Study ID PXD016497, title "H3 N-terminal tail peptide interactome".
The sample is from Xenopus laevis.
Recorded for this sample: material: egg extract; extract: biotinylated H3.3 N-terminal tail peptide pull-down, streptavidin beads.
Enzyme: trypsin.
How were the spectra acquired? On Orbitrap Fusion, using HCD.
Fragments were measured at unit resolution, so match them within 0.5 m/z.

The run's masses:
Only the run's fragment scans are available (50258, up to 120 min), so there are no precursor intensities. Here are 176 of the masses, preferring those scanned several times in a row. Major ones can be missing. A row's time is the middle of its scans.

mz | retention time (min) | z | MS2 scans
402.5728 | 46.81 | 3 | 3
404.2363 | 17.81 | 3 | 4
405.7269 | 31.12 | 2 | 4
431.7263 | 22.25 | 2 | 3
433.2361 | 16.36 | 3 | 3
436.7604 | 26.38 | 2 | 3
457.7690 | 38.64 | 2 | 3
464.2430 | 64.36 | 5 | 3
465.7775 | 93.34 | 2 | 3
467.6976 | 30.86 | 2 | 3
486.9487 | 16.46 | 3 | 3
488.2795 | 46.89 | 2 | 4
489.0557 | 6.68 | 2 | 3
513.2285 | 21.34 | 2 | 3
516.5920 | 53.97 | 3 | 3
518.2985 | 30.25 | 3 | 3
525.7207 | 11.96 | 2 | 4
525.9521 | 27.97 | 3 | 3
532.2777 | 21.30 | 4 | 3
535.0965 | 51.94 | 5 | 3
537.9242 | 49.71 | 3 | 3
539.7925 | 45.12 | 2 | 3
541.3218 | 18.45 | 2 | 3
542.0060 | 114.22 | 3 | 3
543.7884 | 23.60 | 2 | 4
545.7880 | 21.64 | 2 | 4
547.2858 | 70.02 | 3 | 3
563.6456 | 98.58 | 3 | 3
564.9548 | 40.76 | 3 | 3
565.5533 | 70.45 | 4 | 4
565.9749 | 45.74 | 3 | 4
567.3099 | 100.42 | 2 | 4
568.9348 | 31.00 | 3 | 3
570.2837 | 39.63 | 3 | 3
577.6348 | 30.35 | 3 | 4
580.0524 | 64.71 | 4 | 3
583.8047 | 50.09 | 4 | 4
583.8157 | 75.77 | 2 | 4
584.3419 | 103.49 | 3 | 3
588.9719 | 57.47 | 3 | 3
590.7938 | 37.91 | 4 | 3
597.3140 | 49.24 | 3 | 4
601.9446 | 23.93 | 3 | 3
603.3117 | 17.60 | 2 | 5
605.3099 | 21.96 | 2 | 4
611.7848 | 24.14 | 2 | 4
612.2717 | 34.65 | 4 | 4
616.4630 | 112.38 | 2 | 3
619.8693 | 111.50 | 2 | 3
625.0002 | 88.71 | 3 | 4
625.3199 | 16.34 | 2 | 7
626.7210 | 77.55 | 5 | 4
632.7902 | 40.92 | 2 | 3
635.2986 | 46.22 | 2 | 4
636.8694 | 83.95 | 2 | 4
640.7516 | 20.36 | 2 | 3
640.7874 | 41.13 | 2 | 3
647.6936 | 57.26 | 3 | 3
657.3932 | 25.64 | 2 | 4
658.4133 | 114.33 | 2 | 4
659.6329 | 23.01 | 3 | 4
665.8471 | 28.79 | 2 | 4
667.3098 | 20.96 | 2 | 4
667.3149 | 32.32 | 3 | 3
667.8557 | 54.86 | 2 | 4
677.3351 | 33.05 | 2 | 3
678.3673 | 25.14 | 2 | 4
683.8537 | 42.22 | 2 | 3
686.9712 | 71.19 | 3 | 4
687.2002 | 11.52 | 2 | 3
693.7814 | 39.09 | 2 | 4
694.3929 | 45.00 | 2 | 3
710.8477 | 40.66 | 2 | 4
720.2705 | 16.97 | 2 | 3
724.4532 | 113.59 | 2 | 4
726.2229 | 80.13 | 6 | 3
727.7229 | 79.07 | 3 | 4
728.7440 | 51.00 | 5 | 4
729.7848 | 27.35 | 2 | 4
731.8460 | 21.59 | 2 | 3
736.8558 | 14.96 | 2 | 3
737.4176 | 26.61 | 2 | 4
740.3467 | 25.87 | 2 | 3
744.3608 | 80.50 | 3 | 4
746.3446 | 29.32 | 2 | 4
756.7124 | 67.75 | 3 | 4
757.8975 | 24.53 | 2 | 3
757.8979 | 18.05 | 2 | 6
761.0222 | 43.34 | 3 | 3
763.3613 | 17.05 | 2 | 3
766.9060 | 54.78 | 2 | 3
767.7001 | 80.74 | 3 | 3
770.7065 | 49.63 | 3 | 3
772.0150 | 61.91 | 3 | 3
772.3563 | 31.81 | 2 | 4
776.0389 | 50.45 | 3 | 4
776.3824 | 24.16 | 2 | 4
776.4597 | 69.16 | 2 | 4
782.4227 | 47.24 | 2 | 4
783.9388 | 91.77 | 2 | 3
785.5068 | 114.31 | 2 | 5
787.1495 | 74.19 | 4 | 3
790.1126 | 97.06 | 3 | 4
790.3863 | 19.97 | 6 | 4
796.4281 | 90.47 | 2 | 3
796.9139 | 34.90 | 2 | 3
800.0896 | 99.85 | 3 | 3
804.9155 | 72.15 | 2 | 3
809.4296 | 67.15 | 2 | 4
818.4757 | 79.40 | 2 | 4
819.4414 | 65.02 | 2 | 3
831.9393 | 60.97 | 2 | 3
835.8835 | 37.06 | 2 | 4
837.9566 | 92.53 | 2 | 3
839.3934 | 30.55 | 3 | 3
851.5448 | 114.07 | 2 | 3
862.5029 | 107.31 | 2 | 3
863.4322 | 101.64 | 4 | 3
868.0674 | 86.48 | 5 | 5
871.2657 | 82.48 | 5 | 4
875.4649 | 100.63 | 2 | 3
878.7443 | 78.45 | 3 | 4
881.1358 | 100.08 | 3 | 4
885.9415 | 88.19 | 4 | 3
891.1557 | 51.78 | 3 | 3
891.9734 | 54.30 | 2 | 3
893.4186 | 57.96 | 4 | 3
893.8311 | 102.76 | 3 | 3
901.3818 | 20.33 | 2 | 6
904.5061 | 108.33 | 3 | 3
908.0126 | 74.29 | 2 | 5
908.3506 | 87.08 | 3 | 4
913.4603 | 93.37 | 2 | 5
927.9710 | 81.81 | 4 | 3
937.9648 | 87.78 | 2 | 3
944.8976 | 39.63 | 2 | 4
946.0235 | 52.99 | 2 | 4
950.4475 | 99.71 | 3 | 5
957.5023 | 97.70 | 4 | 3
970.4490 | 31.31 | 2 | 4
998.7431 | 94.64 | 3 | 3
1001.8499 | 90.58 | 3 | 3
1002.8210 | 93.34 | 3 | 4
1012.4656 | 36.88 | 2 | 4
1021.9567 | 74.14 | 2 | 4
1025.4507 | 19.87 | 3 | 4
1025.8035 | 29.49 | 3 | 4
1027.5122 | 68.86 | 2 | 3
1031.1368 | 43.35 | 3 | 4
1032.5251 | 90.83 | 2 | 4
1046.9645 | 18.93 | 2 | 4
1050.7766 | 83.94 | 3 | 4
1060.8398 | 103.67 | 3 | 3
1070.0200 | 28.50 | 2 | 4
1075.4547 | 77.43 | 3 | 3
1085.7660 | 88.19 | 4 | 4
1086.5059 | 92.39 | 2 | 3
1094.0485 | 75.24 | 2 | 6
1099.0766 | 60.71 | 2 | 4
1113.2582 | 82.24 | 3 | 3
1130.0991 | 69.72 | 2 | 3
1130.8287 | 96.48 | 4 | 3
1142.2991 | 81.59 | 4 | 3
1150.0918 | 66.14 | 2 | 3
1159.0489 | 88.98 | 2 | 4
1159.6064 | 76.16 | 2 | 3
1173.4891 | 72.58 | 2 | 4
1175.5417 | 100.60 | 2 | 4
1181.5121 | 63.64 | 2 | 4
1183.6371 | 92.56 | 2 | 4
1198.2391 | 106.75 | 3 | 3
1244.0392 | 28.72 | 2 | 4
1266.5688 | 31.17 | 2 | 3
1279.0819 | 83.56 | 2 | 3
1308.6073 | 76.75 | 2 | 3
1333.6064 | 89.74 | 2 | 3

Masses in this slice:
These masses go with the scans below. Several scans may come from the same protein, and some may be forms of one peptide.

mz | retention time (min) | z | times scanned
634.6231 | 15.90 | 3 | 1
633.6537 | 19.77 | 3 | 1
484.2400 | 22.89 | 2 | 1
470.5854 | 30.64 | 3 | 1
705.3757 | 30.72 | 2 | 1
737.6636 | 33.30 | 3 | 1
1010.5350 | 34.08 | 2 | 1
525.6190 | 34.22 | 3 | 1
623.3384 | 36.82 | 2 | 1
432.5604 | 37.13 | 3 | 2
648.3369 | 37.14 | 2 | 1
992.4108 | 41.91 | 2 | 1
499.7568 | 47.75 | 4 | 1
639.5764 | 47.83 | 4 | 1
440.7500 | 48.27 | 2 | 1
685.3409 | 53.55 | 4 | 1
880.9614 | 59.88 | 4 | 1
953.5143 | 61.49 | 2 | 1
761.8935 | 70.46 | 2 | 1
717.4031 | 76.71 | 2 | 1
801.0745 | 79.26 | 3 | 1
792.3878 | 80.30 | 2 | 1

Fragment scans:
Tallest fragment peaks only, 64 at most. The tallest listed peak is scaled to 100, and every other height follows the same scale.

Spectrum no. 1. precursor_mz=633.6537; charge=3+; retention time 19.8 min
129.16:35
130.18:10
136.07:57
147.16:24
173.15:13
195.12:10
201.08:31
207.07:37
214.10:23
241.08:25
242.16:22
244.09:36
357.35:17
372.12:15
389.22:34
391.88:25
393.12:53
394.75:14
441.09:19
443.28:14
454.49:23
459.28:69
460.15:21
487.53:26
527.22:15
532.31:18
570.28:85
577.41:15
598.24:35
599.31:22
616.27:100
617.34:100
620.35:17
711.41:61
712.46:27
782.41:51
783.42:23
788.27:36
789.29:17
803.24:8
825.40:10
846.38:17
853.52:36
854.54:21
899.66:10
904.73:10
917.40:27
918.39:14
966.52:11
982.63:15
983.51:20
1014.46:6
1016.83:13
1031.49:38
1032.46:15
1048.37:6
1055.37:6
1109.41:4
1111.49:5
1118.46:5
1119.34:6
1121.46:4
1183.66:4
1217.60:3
Matches:
1. RQLEALAAEEAEEPSQK | 99%
Protein: Nucleolar protein 56 (nop56.L, Q90W60)
Fragment annotation:
129.16	a1 or y1-H2O
147.16	y1
391.88	b7(2+)
394.75	y7(2+)
459.28	y4
460.15	y4 M+1
527.22	b4
570.28	y5-H2O or a5
598.24	b5
711.41	b6
712.46	b6 M+1
782.41	b7
783.42	b7 M+1
788.27	y7
789.29	y7 M+1
853.52	b8
854.54	b8 M+1
917.40	y8
918.39	y8 M+1
982.63	b9
1111.49	b10

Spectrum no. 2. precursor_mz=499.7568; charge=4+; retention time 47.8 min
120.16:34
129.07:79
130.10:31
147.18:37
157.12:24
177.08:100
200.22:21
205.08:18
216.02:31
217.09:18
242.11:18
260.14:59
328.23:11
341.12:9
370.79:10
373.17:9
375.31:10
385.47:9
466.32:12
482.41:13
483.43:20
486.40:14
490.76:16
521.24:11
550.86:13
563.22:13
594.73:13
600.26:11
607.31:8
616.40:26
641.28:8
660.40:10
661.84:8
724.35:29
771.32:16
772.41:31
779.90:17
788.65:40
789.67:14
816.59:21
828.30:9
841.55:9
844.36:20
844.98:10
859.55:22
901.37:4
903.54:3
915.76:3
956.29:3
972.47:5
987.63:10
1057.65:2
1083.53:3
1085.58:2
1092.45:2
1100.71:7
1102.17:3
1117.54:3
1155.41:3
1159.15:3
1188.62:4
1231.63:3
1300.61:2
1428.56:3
Matches:
1. GFSQESEMLKDQIKDLK | 99%
Protein: LOC100037176 protein (LOC100037176, A2VD69)
Fragment annotation:
120.16	immonium F
129.07	y1-H2O
147.18	y1
177.08	a2
205.08	b2
242.11	y2-H2O
260.14	y2
375.31	y3
483.43	y12(3+)
521.24	a5
550.86	y9(2+)
607.31	y10-H2O(2+)
616.40	y5 or y10(2+)
724.35	y12(2+)
779.90	y13-H2O(2+)
788.65	y13(2+)
841.55	y7-H2O
859.55	y7
987.63	y8
1100.71	y9
1231.63	y10

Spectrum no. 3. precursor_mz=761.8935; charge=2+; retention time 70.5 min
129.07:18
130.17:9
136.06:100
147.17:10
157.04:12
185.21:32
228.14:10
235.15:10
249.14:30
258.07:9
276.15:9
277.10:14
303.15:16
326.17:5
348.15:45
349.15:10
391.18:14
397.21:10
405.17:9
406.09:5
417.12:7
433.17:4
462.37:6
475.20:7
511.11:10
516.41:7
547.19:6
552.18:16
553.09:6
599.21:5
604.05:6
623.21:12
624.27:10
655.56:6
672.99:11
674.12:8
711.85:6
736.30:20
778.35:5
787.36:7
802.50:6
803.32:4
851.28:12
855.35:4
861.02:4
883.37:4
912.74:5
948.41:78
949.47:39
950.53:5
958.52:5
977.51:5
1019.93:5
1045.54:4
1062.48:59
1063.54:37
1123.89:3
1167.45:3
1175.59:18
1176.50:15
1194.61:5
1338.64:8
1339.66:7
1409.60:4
Matches:
1. LAYINPDLAFEEK | 99%
Protein: a variant or close relative of Stress-induced-phosphoprotein 1 (stip1, Q7ZWU1)
Fragment annotation:
129.07	y1-H2O
136.06	immonium Y
147.17	y1
157.04	a2
185.21	b2
258.07	y2-H2O
276.15	y2
348.15	b3
405.17	y3
417.12	y7-H2O(2+)
433.17	a4
547.19	a5
552.18	y4
553.09	y4 M+1
623.21	y5
736.30	y6
787.36	b7
851.28	y7
883.37	b8-NH3
948.41	y8
949.47	y8 M+1
1045.54	y9-NH3
1062.48	y9
1063.54	y9 M+1
1175.59	y10
1176.50	y10 M+1
1338.64	y11
1339.66	y11 M+1
1409.60	y12

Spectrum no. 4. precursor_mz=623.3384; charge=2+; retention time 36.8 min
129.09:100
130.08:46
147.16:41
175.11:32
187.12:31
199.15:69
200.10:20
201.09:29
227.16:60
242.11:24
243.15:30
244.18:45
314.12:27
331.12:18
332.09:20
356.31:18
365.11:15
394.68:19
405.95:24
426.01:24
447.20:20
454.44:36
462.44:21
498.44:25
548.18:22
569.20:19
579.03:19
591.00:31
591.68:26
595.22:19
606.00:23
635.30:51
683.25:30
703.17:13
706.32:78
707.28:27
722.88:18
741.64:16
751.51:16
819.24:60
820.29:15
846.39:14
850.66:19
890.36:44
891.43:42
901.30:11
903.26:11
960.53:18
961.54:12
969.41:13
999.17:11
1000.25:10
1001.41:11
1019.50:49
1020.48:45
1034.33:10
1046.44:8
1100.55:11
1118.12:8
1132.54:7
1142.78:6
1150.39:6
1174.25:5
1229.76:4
Matches:
1. ILEALASTDNAK | 99%
Protein: Leucyl-cystinyl aminopeptidase (XELAEV_18008052mg, A0A974I5A4)
Fragment annotation:
129.09	y1-H2O
147.16	y1
199.15	a2
201.09	y2-NH3
227.16	b2
314.12	y3-H2O
332.09	y3
356.31	b3
447.20	y4
548.18	y5
635.30	y6
706.32	y7
707.28	y7 M+1
819.24	y8
820.29	y8 M+1
890.36	y9
1019.50	y10
1132.54	y11

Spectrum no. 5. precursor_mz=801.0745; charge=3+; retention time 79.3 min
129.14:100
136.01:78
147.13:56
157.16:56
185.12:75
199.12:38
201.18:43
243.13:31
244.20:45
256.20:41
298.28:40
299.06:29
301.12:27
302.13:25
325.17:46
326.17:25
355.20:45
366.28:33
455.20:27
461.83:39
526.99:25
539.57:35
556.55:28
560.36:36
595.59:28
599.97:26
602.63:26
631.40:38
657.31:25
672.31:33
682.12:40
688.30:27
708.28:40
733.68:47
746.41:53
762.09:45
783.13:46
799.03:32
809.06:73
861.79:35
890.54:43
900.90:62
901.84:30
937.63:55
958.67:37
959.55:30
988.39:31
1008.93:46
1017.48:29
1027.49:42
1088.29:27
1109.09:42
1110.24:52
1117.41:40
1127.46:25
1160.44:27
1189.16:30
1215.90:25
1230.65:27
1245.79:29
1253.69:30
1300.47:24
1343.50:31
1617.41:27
Matches:
1. IAAETDAIGTDIIEELGEQREK | 99%
Protein: Vesicle transport through interaction with t-SNAREs homolog 1B (vti1b.S, A0A1L8H759)
Fragment annotation:
129.14	y1-H2O
147.13	y1
157.16	a2
185.12	b2
256.20	b3
301.12	b6(2+)
539.57	y14(3+)
560.36	y4
672.31	b7 or y11(2+)
746.41	y6
809.06	y14(2+)
900.90	y16(2+)
958.67	y17(2+)
988.39	y8
1008.93	y18(2+)
1109.09	y20(2+)
1117.41	y9
1230.65	y10

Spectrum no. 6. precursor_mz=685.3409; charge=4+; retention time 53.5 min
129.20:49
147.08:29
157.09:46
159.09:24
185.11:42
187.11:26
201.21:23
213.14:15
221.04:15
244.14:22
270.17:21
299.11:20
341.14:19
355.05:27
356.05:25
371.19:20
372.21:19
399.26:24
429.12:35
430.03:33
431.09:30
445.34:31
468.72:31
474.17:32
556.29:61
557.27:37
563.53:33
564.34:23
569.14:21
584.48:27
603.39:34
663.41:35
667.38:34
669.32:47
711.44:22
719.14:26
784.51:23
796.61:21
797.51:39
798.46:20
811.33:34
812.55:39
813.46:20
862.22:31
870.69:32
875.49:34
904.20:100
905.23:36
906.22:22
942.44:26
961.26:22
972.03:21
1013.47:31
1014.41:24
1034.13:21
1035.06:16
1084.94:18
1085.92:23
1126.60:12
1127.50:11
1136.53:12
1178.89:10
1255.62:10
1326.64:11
Matches:
1. KENALIQMADGNQAQLAMSHLNGQR | 99%
Protein: Polypyrimidine tract-binding protein 1 (ptbp1.S, A0A8J0TSL9)
Fragment annotation:
157.09	y1-H2O
355.05	b3-NH3
399.26	b7(2+)
474.17	y4
556.29	b5
663.41	y12(2+)
669.32	b6
784.51	y14(2+)
797.51	b7
798.46	b7 M+1
811.33	y7
870.69	y16(2+) or y24(3+)
942.44	y8
1013.47	y9
1014.41	y9 M+1
1126.60	y10

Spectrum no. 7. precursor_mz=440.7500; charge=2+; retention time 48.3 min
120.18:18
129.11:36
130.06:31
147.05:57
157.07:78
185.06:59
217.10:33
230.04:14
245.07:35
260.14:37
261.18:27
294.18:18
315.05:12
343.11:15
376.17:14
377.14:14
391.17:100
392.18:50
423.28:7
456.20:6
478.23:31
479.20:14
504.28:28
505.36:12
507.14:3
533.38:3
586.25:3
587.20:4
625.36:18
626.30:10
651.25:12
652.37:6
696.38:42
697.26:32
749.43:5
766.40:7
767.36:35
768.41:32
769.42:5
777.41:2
Matches:
1. LAAFSPFK | 99%
Protein: Nucleolar protein 56 (nop56.L, Q90W60)
Fragment annotation:
120.18	immonium F
129.11	y1-H2O
147.05	y1
157.07	a2
185.06	b2
294.18	y2
391.17	y3
478.23	y4
587.20	b6
625.36	y5
696.38	y6
749.43	y7-H2O
767.36	y7

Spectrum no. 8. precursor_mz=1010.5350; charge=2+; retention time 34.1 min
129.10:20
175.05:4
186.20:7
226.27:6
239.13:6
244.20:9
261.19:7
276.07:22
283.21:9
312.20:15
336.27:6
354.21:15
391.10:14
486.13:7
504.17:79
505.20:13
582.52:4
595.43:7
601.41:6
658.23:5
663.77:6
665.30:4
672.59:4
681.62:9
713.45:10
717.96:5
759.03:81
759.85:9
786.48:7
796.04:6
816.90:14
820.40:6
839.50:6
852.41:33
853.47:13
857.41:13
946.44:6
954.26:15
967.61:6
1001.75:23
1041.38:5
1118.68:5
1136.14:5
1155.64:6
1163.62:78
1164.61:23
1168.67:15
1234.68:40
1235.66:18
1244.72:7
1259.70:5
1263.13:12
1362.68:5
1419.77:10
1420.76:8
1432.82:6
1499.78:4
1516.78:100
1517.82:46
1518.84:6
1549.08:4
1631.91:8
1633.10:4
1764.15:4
Matches:
1. (+42.01)-AFKDPGKAPVDQEVAIHR | 99%
Protein: Small ribosomal subunit protein uS10 (rps20, P23403)
Fragment annotation:
175.05	y1
261.19	b2
312.20	y2
486.13	b4-H2O
504.17	b4
505.20	b4 M+1
582.52	y10(2+)
595.43	y5
601.41	b5
658.23	b6
713.45	b13(2+)
759.03	y14(2+)
786.48	b7
816.90	y15(2+)
839.50	b8-H2O
852.41	y7
853.47	y7 M+1
857.41	b8
954.26	y17(2+)
967.61	y8
1001.75	prec-H2O(2+)
1163.62	y10
1164.61	y10 M+1
1168.67	b11
1234.68	y11
1235.66	y11 M+1
1362.68	y12
1419.77	y13
1420.76	y13 M+1
1499.78	y14-NH3
1516.78	y14
1517.82	y14 M+1
1631.91	y15
1633.10	y15 M+1

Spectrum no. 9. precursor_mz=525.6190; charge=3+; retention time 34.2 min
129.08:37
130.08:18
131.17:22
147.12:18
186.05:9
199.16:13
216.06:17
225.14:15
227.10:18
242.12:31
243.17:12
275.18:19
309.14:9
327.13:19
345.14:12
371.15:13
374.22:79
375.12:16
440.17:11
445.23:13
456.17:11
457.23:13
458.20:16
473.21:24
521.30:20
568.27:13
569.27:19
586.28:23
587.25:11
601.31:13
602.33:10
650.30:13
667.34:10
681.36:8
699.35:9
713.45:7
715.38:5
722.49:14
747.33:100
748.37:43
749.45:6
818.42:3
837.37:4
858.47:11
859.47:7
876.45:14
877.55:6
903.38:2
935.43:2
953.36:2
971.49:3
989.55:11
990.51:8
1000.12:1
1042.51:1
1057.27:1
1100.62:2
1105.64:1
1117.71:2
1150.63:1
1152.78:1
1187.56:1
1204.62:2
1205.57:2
Matches:
1. LQESQLEPEFVKK | 99%
Protein: LOC100037176 protein (LOC100037176, A2VD69)
Fragment annotation:
129.08	y1-H2O
147.12	y1
186.05	b3(2+)
225.14	b2-NH3
242.12	b2
275.18	y2
371.15	b3
374.22	y3
375.12	y3 M+1
440.17	b4-H2O
445.23	y11(3+)
458.20	b4
521.30	y4
568.27	b5-H2O
569.27	b5-NH3
586.28	b5
587.25	b5 M+1
601.31	b10(2+)
650.30	y5
667.34	y11(2+)
681.36	b6-H2O
699.35	b6
722.49	y12-H2O(2+)
747.33	y6
748.37	y6 M+1
858.47	y7-H2O
876.45	y7
877.55	y7 M+1
971.49	y8-H2O
989.55	y8
990.51	y8 M+1
1204.62	y10
1205.57	y10 M+1

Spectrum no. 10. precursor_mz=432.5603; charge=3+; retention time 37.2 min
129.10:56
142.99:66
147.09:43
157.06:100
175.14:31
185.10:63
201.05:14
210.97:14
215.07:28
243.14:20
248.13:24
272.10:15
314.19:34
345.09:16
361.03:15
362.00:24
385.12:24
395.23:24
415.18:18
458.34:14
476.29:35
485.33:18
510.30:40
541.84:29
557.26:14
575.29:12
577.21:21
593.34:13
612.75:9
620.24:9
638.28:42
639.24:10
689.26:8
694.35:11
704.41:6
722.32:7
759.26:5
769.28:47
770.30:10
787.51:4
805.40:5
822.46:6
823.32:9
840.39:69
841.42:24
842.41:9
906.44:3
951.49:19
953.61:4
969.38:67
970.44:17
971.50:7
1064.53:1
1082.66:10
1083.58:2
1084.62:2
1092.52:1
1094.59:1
Matches:
1. AAALEAMKDFTK | 99%
Protein: Stress-induced-phosphoprotein 1 (stip1, Q7ZWU1)
Fragment annotation:
129.10	y1-H2O
142.99	b2
147.09	y1
248.13	y2
395.23	y3
485.33	y8(2+)
510.30	y4
541.84	y9(2+)
575.29	b11(2+)
577.21	y10(2+)
612.75	y11(2+)
620.24	y5-H2O
638.28	y5
639.24	y5 M+1
769.28	y6
770.30	y6 M+1
822.46	y7-H2O
823.32	y7-NH3
840.39	y7
841.42	y7 M+1
969.38	y8
970.44	y8 M+1
1064.53	y9-H2O
1082.66	y9
1083.58	y9 M+1

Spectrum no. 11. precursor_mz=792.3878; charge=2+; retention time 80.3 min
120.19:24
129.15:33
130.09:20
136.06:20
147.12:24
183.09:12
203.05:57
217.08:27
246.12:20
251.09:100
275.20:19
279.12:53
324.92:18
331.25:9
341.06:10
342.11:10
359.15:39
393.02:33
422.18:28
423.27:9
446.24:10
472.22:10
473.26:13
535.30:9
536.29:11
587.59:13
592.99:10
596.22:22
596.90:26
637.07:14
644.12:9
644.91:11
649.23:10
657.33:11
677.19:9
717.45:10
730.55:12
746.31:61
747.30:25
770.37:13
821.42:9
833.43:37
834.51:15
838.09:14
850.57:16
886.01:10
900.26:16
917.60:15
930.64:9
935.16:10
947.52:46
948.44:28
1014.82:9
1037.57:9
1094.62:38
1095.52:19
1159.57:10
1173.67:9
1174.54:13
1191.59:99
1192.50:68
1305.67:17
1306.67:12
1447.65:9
Matches:
1. FMNPFNSPNLFQK | 99%
Protein: Stress-induced-phosphoprotein 1 (stip1, Q7ZWU1)
Fragment annotation:
129.15	y1-H2O
147.12	y1
251.09	a2
275.20	y2
279.12	b2
393.02	b3
422.18	y3
423.27	y3 M+1
472.22	b4-H2O
473.26	b4-NH3
535.30	y4
596.22	y10(2+)
649.23	y5
746.31	y6
747.30	y6 M+1
821.42	b7-NH3
833.43	y7
834.51	y7 M+1
947.52	y8
948.44	y8 M+1
1094.62	y9
1095.52	y9 M+1
1174.54	y10-NH3
1191.59	y10
1192.50	y10 M+1
1305.67	y11
1306.67	y11 M+1

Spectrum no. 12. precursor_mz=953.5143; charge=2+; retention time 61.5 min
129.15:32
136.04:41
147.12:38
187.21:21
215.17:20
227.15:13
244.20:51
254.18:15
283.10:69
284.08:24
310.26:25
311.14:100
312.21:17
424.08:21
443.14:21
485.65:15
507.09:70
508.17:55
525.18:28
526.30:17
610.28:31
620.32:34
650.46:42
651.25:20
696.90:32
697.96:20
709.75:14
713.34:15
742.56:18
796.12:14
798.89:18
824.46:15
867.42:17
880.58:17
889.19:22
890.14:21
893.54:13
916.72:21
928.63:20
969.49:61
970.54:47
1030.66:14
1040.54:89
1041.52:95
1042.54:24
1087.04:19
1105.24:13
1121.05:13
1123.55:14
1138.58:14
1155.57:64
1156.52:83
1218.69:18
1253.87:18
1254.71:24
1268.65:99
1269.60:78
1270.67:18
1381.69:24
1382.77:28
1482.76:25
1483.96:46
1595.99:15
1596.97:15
Matches:
1. FYITIIDAPGHRDFIK | 99%
Protein: Elongation factor 1-alpha, oocyte form (eef1ao, P17507)
Fragment annotation:
129.15	y1-H2O
136.04	immonium Y
147.12	y1
283.10	a2
311.14	b2
424.08	b3
525.18	b4
620.32	b5-H2O
798.89	y14(2+)
969.49	y8
970.54	y8 M+1
1040.54	y9
1138.58	y10-NH3
1155.57	y10
1268.65	y11
1269.60	y11 M+1
1381.69	y12
1482.76	y13
1595.99	y14
1596.97	y14 M+1

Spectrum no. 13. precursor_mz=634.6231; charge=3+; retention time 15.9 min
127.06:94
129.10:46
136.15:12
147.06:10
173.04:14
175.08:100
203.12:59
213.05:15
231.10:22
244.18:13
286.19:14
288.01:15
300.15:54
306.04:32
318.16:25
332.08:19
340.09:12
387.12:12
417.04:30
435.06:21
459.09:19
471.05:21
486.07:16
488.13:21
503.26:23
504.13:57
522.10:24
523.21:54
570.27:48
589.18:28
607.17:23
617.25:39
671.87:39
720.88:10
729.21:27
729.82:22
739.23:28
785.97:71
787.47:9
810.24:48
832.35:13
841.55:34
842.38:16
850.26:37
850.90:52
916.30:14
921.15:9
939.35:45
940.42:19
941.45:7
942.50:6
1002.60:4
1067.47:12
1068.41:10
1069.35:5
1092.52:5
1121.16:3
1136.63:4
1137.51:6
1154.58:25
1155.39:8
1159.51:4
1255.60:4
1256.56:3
Matches:
1. AMELDSTSKEATDGYQR | 99%
Protein: Stress-induced-phosphoprotein 1 (stip1, Q7ZWU1)
Fragment annotation:
136.15	immonium Y
175.08	y1
203.12	b2
286.19	y2-NH3
332.08	b3
523.21	y4
671.87	y12(2+)
729.21	y13(2+)
739.23	y6
785.97	y14(2+)
810.24	y7
850.26	y15(2+)
916.30	y16(2+)
939.35	y8
940.42	y8 M+1
1067.47	y9
1068.41	y9 M+1
1092.52	b10
1136.63	y10-H2O
1137.51	y10-NH3
1154.58	y10
1155.39	y10 M+1
1255.60	y11
1256.56	y11 M+1

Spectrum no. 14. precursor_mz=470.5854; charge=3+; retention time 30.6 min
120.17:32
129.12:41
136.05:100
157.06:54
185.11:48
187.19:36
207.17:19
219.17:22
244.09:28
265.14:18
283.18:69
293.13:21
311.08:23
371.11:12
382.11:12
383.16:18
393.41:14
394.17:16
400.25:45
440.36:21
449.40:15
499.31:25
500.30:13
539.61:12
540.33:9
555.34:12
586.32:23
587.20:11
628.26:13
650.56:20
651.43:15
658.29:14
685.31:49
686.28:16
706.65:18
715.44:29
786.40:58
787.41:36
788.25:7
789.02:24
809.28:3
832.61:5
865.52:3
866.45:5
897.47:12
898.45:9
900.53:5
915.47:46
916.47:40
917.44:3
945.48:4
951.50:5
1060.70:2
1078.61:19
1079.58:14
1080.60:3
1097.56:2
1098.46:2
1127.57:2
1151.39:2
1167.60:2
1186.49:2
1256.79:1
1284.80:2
Matches:
1. LAFYETGEVPRK | 99%
Protein: Nucleolar protein 56 (nop56.L, Q90W60)
Fragment annotation:
120.17	immonium F
129.12	y1-H2O
136.05	immonium Y
157.06	a2
185.11	b2
394.17	y7(2+)
400.25	y3
449.40	y8-H2O(2+)
499.31	y4
539.61	y9(2+)
628.26	y5
685.31	y6
686.28	y6 M+1
786.40	y7
787.41	y7 M+1
897.47	y8-H2O
898.45	y8-H2O M+1
915.47	y8
1078.61	y9
1079.58	y9 M+1

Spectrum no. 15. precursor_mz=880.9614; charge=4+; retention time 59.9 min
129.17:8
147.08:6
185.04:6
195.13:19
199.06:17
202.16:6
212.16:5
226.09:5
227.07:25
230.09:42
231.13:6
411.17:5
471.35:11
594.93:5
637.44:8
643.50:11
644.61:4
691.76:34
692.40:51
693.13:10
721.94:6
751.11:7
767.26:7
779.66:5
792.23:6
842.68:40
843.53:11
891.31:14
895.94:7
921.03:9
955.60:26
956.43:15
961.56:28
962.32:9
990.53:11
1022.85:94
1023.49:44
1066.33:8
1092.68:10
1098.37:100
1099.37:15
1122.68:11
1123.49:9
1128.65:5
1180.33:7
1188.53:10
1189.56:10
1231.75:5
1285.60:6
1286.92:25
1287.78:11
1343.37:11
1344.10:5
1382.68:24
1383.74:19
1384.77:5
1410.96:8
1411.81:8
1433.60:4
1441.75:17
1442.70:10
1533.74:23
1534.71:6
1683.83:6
Matches:
1. TQPEPSPVLSQLSQRPQHQPPPGLESFSPQVK | 90%
Protein: Ubiquitin-associated protein 2 isoform X1 (ubap2.S, A0A8J0U316)
Fragment annotation:
129.17	y1-H2O
147.08	y1
202.16	a2
212.16	b2-H2O
230.09	b2
471.35	y4
594.93	y11(2+)
643.50	y12(2+)
691.76	y13(2+)
792.23	y7
895.94	y24(3+)
961.56	y26(3+)
990.53	y27(3+)
1022.85	y28(3+)
1092.68	b30(3+)
1098.37	y30(3+)
1122.68	y20(2+)
1188.53	y11
1285.60	y12
1286.92	y23(2+)
1343.37	y24(2+)
1382.68	y13
1383.74	y13 M+1
1441.75	y26(2+)
1533.74	y28(2+)

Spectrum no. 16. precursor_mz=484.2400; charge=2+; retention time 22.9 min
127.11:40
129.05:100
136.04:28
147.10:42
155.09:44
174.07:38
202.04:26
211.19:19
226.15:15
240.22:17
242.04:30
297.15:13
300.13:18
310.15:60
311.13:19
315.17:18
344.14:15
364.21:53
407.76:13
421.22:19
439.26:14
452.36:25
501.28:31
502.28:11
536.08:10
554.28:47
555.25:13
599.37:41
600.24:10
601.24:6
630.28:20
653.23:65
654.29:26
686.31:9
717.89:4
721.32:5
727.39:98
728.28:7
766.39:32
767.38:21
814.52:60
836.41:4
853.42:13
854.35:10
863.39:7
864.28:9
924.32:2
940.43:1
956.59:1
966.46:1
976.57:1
Matches:
1. NSLVDEYK | 99%
Protein: LOC100037176 protein (LOC100037176, A2VD69)
Fragment annotation:
129.05	y1-H2O
136.04	immonium Y
147.10	y1
174.07	a2
202.04	b2
297.15	b3-H2O
310.15	y2
315.17	b3
421.22	y3-H2O
439.26	y3
554.28	y4
555.25	y4 M+1
630.28	a6
653.23	y5
654.29	y5 M+1
766.39	y6
836.41	y7-NH3
853.42	y7

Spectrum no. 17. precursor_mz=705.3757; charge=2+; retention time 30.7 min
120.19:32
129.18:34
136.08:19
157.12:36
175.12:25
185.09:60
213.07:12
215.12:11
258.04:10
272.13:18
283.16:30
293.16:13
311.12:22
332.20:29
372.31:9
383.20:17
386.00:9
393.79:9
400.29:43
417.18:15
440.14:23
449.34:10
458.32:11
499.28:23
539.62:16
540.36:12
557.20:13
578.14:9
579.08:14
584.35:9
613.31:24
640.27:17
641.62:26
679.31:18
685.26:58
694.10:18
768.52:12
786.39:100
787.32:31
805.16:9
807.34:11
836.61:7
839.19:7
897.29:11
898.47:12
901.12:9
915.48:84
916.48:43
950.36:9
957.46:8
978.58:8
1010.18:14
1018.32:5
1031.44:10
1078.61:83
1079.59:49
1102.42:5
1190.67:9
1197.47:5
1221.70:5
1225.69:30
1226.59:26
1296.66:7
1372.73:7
Same neutral mass as scan 14, in a different charge state and at about the same time. Recurring here: scan 14's b2, y3, y4, y6, y7, y7(2+), y8 and y9.
Matches:
1. LAFYETGEVPRK | 99%
Protein: Nucleolar protein 56 (nop56.L, Q90W60)
Fragment annotation:
120.19	immonium F
129.18	y1-H2O
136.08	immonium Y
157.12	a2
185.09	b2
332.20	b3
383.20	y3-NH3
393.79	y7(2+)
400.29	y3
449.34	y8-H2O(2+)
458.32	y8(2+)
499.28	y4
613.31	y10(2+)
685.26	y6
768.52	y7-H2O
786.39	y7
787.32	y7 M+1
898.47	y8-NH3
915.48	y8
916.48	y8 M+1
1078.61	y9
1079.59	y9 M+1
1225.69	y10
1226.59	y10 M+1
1296.66	y11

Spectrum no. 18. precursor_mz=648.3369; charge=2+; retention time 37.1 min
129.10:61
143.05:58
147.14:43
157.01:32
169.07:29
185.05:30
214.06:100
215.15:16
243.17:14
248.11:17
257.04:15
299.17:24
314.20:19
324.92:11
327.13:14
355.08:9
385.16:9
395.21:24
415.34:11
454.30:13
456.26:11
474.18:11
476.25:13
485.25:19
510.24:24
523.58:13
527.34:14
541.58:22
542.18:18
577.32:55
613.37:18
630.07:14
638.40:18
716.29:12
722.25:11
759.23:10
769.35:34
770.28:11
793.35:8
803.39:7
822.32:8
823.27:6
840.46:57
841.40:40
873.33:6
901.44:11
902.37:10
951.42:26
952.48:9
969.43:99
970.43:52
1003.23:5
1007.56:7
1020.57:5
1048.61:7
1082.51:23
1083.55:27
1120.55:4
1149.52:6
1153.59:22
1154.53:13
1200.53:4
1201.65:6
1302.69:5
The same neutral mass as scan 10, at another charge and at about the same time. Recurring here: scan 10's y4, y5, y6, y7, y8, y8(2+), y9 and y10(2+).
Matches:
1. AAALEAMKDFTK | 99%
Protein: Stress-induced-phosphoprotein 1 (stip1, Q7ZWU1)
Fragment annotation:
129.10	y1-H2O
143.05	b2
147.14	y1
214.06	b3
248.11	y2
299.17	a4
327.13	b4
395.21	y3
456.26	b5
476.25	y8-H2O(2+)
485.25	y8(2+)
510.24	y4
527.34	b6
577.32	y10(2+)
638.40	y5
769.35	y6
770.28	y6 M+1
822.32	y7-H2O
840.46	y7
841.40	y7 M+1
901.44	b9
951.42	y8-H2O
969.43	y8
970.43	y8 M+1
1020.57	a10
1048.61	b10
1082.51	y9
1149.52	b11
1153.59	y10
1154.53	y10 M+1

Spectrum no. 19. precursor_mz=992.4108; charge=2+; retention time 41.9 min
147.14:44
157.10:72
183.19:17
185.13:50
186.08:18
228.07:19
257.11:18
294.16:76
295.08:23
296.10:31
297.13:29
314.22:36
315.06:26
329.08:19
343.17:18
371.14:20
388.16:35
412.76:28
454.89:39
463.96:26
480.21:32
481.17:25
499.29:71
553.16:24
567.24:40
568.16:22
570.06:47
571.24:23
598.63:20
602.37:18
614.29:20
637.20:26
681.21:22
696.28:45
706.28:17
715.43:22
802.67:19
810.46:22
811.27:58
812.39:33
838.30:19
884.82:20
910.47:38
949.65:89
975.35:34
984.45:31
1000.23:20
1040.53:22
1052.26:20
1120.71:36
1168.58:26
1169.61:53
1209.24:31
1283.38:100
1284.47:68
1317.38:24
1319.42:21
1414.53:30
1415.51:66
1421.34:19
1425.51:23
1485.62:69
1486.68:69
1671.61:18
Matches:
1. SPEGQAMDEEVDESGEFK | 99%
Protein: LOC100037176 protein (LOC100037176, A2VD69)
Fragment annotation:
147.14	y1
157.10	a2
185.13	b2
294.16	y2
296.10	b3-H2O
314.22	b3
343.17	a4
371.14	b4
480.21	y4
499.29	b5
553.16	b6-NH3
567.24	y5
570.06	b6
571.24	b6 M+1
696.28	y6
811.27	y7
812.39	y7 M+1
910.47	y8
1168.58	y10
1283.38	y11
1284.47	y11 M+1
1414.53	y12
1485.62	y13

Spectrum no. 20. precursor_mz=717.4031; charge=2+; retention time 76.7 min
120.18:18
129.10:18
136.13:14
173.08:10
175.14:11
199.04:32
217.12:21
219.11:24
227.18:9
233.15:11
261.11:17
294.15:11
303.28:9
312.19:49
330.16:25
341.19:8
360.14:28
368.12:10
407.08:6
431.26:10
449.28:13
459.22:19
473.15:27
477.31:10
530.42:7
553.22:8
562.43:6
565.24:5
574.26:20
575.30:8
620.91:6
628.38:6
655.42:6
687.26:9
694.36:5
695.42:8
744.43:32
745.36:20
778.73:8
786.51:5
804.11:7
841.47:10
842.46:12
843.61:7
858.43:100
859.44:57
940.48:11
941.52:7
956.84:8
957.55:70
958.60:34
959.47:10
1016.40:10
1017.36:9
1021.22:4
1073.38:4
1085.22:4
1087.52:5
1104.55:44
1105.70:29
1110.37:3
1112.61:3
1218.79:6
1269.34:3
Matches:
1. ESLFVNGLTIGGVK | 99%
Protein: Profilin (MGC64293, Q7ZY51)
Fragment annotation:
129.10	y1-H2O
199.04	b2-H2O
217.12	b2
303.28	y3
312.19	b3-H2O
330.16	b3
360.14	y4
459.22	b4-H2O
473.15	y5
477.31	b4
553.22	y11(2+)
574.26	y6
575.30	y6 M+1
687.26	y7
744.43	y8
745.36	y8 M+1
841.47	y9-NH3
842.46	b8-H2O
843.61	b8-H2O M+1
858.43	y9
859.44	y9 M+1
940.48	y10-NH3
941.52	y10-NH3 M+1
957.55	y10
958.60	y10 M+1
1087.52	y11-NH3
1104.55	y11
1105.70	y11 M+1

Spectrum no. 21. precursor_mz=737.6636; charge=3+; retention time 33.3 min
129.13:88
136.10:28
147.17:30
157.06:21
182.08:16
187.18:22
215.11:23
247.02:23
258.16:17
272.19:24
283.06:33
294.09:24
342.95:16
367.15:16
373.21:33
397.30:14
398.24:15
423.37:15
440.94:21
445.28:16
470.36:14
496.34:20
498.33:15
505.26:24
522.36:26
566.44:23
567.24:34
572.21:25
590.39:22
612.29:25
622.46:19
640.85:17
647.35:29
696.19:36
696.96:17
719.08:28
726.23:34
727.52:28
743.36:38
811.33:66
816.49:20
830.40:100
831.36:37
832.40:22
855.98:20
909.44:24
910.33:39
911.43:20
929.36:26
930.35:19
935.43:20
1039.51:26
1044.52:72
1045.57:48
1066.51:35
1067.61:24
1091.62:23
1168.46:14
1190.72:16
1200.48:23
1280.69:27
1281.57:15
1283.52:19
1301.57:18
Compared with scan 19, this peptide measures about 227.16 Da heavier. The peaks in common include scan 19's y1, y2, y5, y6, y7, y8, y10 and y11. Shifted by that mass: scan 19's b5 to 726.23 (b7 here).
Matches:
1. VKSPEGQAMDEEVDESGEFK | 99%
Protein: LOC100037176 protein (LOC100037176, A2VD69)
Fragment annotation:
129.13	y1-H2O
147.17	y1
294.09	y2
423.37	y3
522.36	b10(2+)
567.24	y5
696.19	y6
726.23	b7
743.36	y13(2+)
811.33	y7
910.33	y8
1039.51	y9
1168.46	y10
1283.52	y11
1301.57	b12

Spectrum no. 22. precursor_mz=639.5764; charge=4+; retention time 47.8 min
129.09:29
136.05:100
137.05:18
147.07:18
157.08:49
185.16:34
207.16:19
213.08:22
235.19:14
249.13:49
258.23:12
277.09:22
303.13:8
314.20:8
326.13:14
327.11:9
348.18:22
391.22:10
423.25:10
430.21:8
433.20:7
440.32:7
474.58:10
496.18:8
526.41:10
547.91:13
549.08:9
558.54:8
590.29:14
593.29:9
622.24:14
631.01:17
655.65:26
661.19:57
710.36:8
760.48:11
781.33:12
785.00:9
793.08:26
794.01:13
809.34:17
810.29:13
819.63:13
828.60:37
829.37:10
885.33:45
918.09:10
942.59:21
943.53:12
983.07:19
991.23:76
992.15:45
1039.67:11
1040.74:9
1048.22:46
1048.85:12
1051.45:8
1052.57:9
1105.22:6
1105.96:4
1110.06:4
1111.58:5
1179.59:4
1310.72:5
Relative to scan 3, the neutral mass is about 1032.50 Da heavier. Recurring here: scan 3's b2, b3 and y1.
Matches:
1. LAYINPDLAFEEKNKGNESFQK | 99%
Protein: a variant or close relative of Stress-induced-phosphoprotein 1 (stip1, Q7ZWU1)
Fragment annotation:
129.09	y1-H2O
136.05	immonium Y
147.07	y1
157.08	a2
185.16	b2
348.18	b3
433.20	a4
526.41	y9(2+)
590.29	y10(2+) or y15(3+)
661.19	y17(3+)
710.36	y12-H2O(2+)
793.08	y13(2+)
809.34	y7
828.60	y14(2+)
885.33	y15(2+)
942.59	y16(2+)
991.23	y17(2+)
1048.22	y18(2+)
1051.45	y9
1179.59	y10

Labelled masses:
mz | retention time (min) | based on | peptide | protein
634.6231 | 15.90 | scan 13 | AMELDSTSKEATDGYQR | stip1
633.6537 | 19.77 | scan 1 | RQLEALAAEEAEEPSQK | nop56.L
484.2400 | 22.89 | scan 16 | NSLVDEYK | LOC100037176 protein (A2VD69)
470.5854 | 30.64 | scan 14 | LAFYETGEVPRK | nop56.L
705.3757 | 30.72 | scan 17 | LAFYETGEVPRK | nop56.L
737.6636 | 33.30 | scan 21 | VKSPEGQAMDEEVDESGEFK | LOC100037176 protein (A2VD69)
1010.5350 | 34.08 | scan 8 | (+42.01)-AFKDPGKAPVDQEVAIHR | rps20
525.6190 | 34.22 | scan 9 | LQESQLEPEFVKK | LOC100037176 protein (A2VD69)
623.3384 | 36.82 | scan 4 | ILEALASTDNAK | Leucyl-cystinyl aminopeptidase (A0A974I5A4)
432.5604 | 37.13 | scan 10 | AAALEAMKDFTK | stip1
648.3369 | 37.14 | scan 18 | AAALEAMKDFTK | stip1
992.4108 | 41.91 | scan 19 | SPEGQAMDEEVDESGEFK | LOC100037176 protein (A2VD69)
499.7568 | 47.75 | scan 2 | GFSQESEMLKDQIKDLK | LOC100037176 protein (A2VD69)
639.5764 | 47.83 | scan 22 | LAYINPDLAFEEKNKGNESFQK | a variant or close relative of stip1
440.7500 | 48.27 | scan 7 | LAAFSPFK | nop56.L
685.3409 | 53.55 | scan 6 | KENALIQMADGNQAQLAMSHLNGQR | ptbp1.S
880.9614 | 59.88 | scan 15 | TQPEPSPVLSQLSQRPQHQPPPGLESFSPQVK | ubap2.S
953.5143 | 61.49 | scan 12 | FYITIIDAPGHRDFIK | eef1ao
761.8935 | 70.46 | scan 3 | LAYINPDLAFEEK | a variant or close relative of stip1
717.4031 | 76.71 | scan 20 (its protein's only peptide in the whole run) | ESLFVNGLTIGGVK | Profilin (Q7ZY51) (rests on one peptide)
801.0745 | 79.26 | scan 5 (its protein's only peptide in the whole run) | IAAETDAIGTDIIEELGEQREK | vti1b.S (rests on one peptide)
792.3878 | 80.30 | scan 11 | FMNPFNSPNLFQK | stip1

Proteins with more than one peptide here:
- Scans 1, 7, 14 and 17: 3 peptides of Nucleolar protein 56 (nop56.L, Q90W60). These scans cover residues 48-55, 405-416 and 452-468 of its 532 residues.
- Scans 2, 9, 16, 19 and 21: 5 peptides of LOC100037176 protein (LOC100037176, A2VD69). These scans cover residues 149-168, 250-262, 439-446 and 562-578 of its 611 residues.
- Scans 3, 10, 11, 13, 18 and 22: 5 peptides of Stress-induced-phosphoprotein 1 (stip1, Q7ZWU1) or of its close relatives.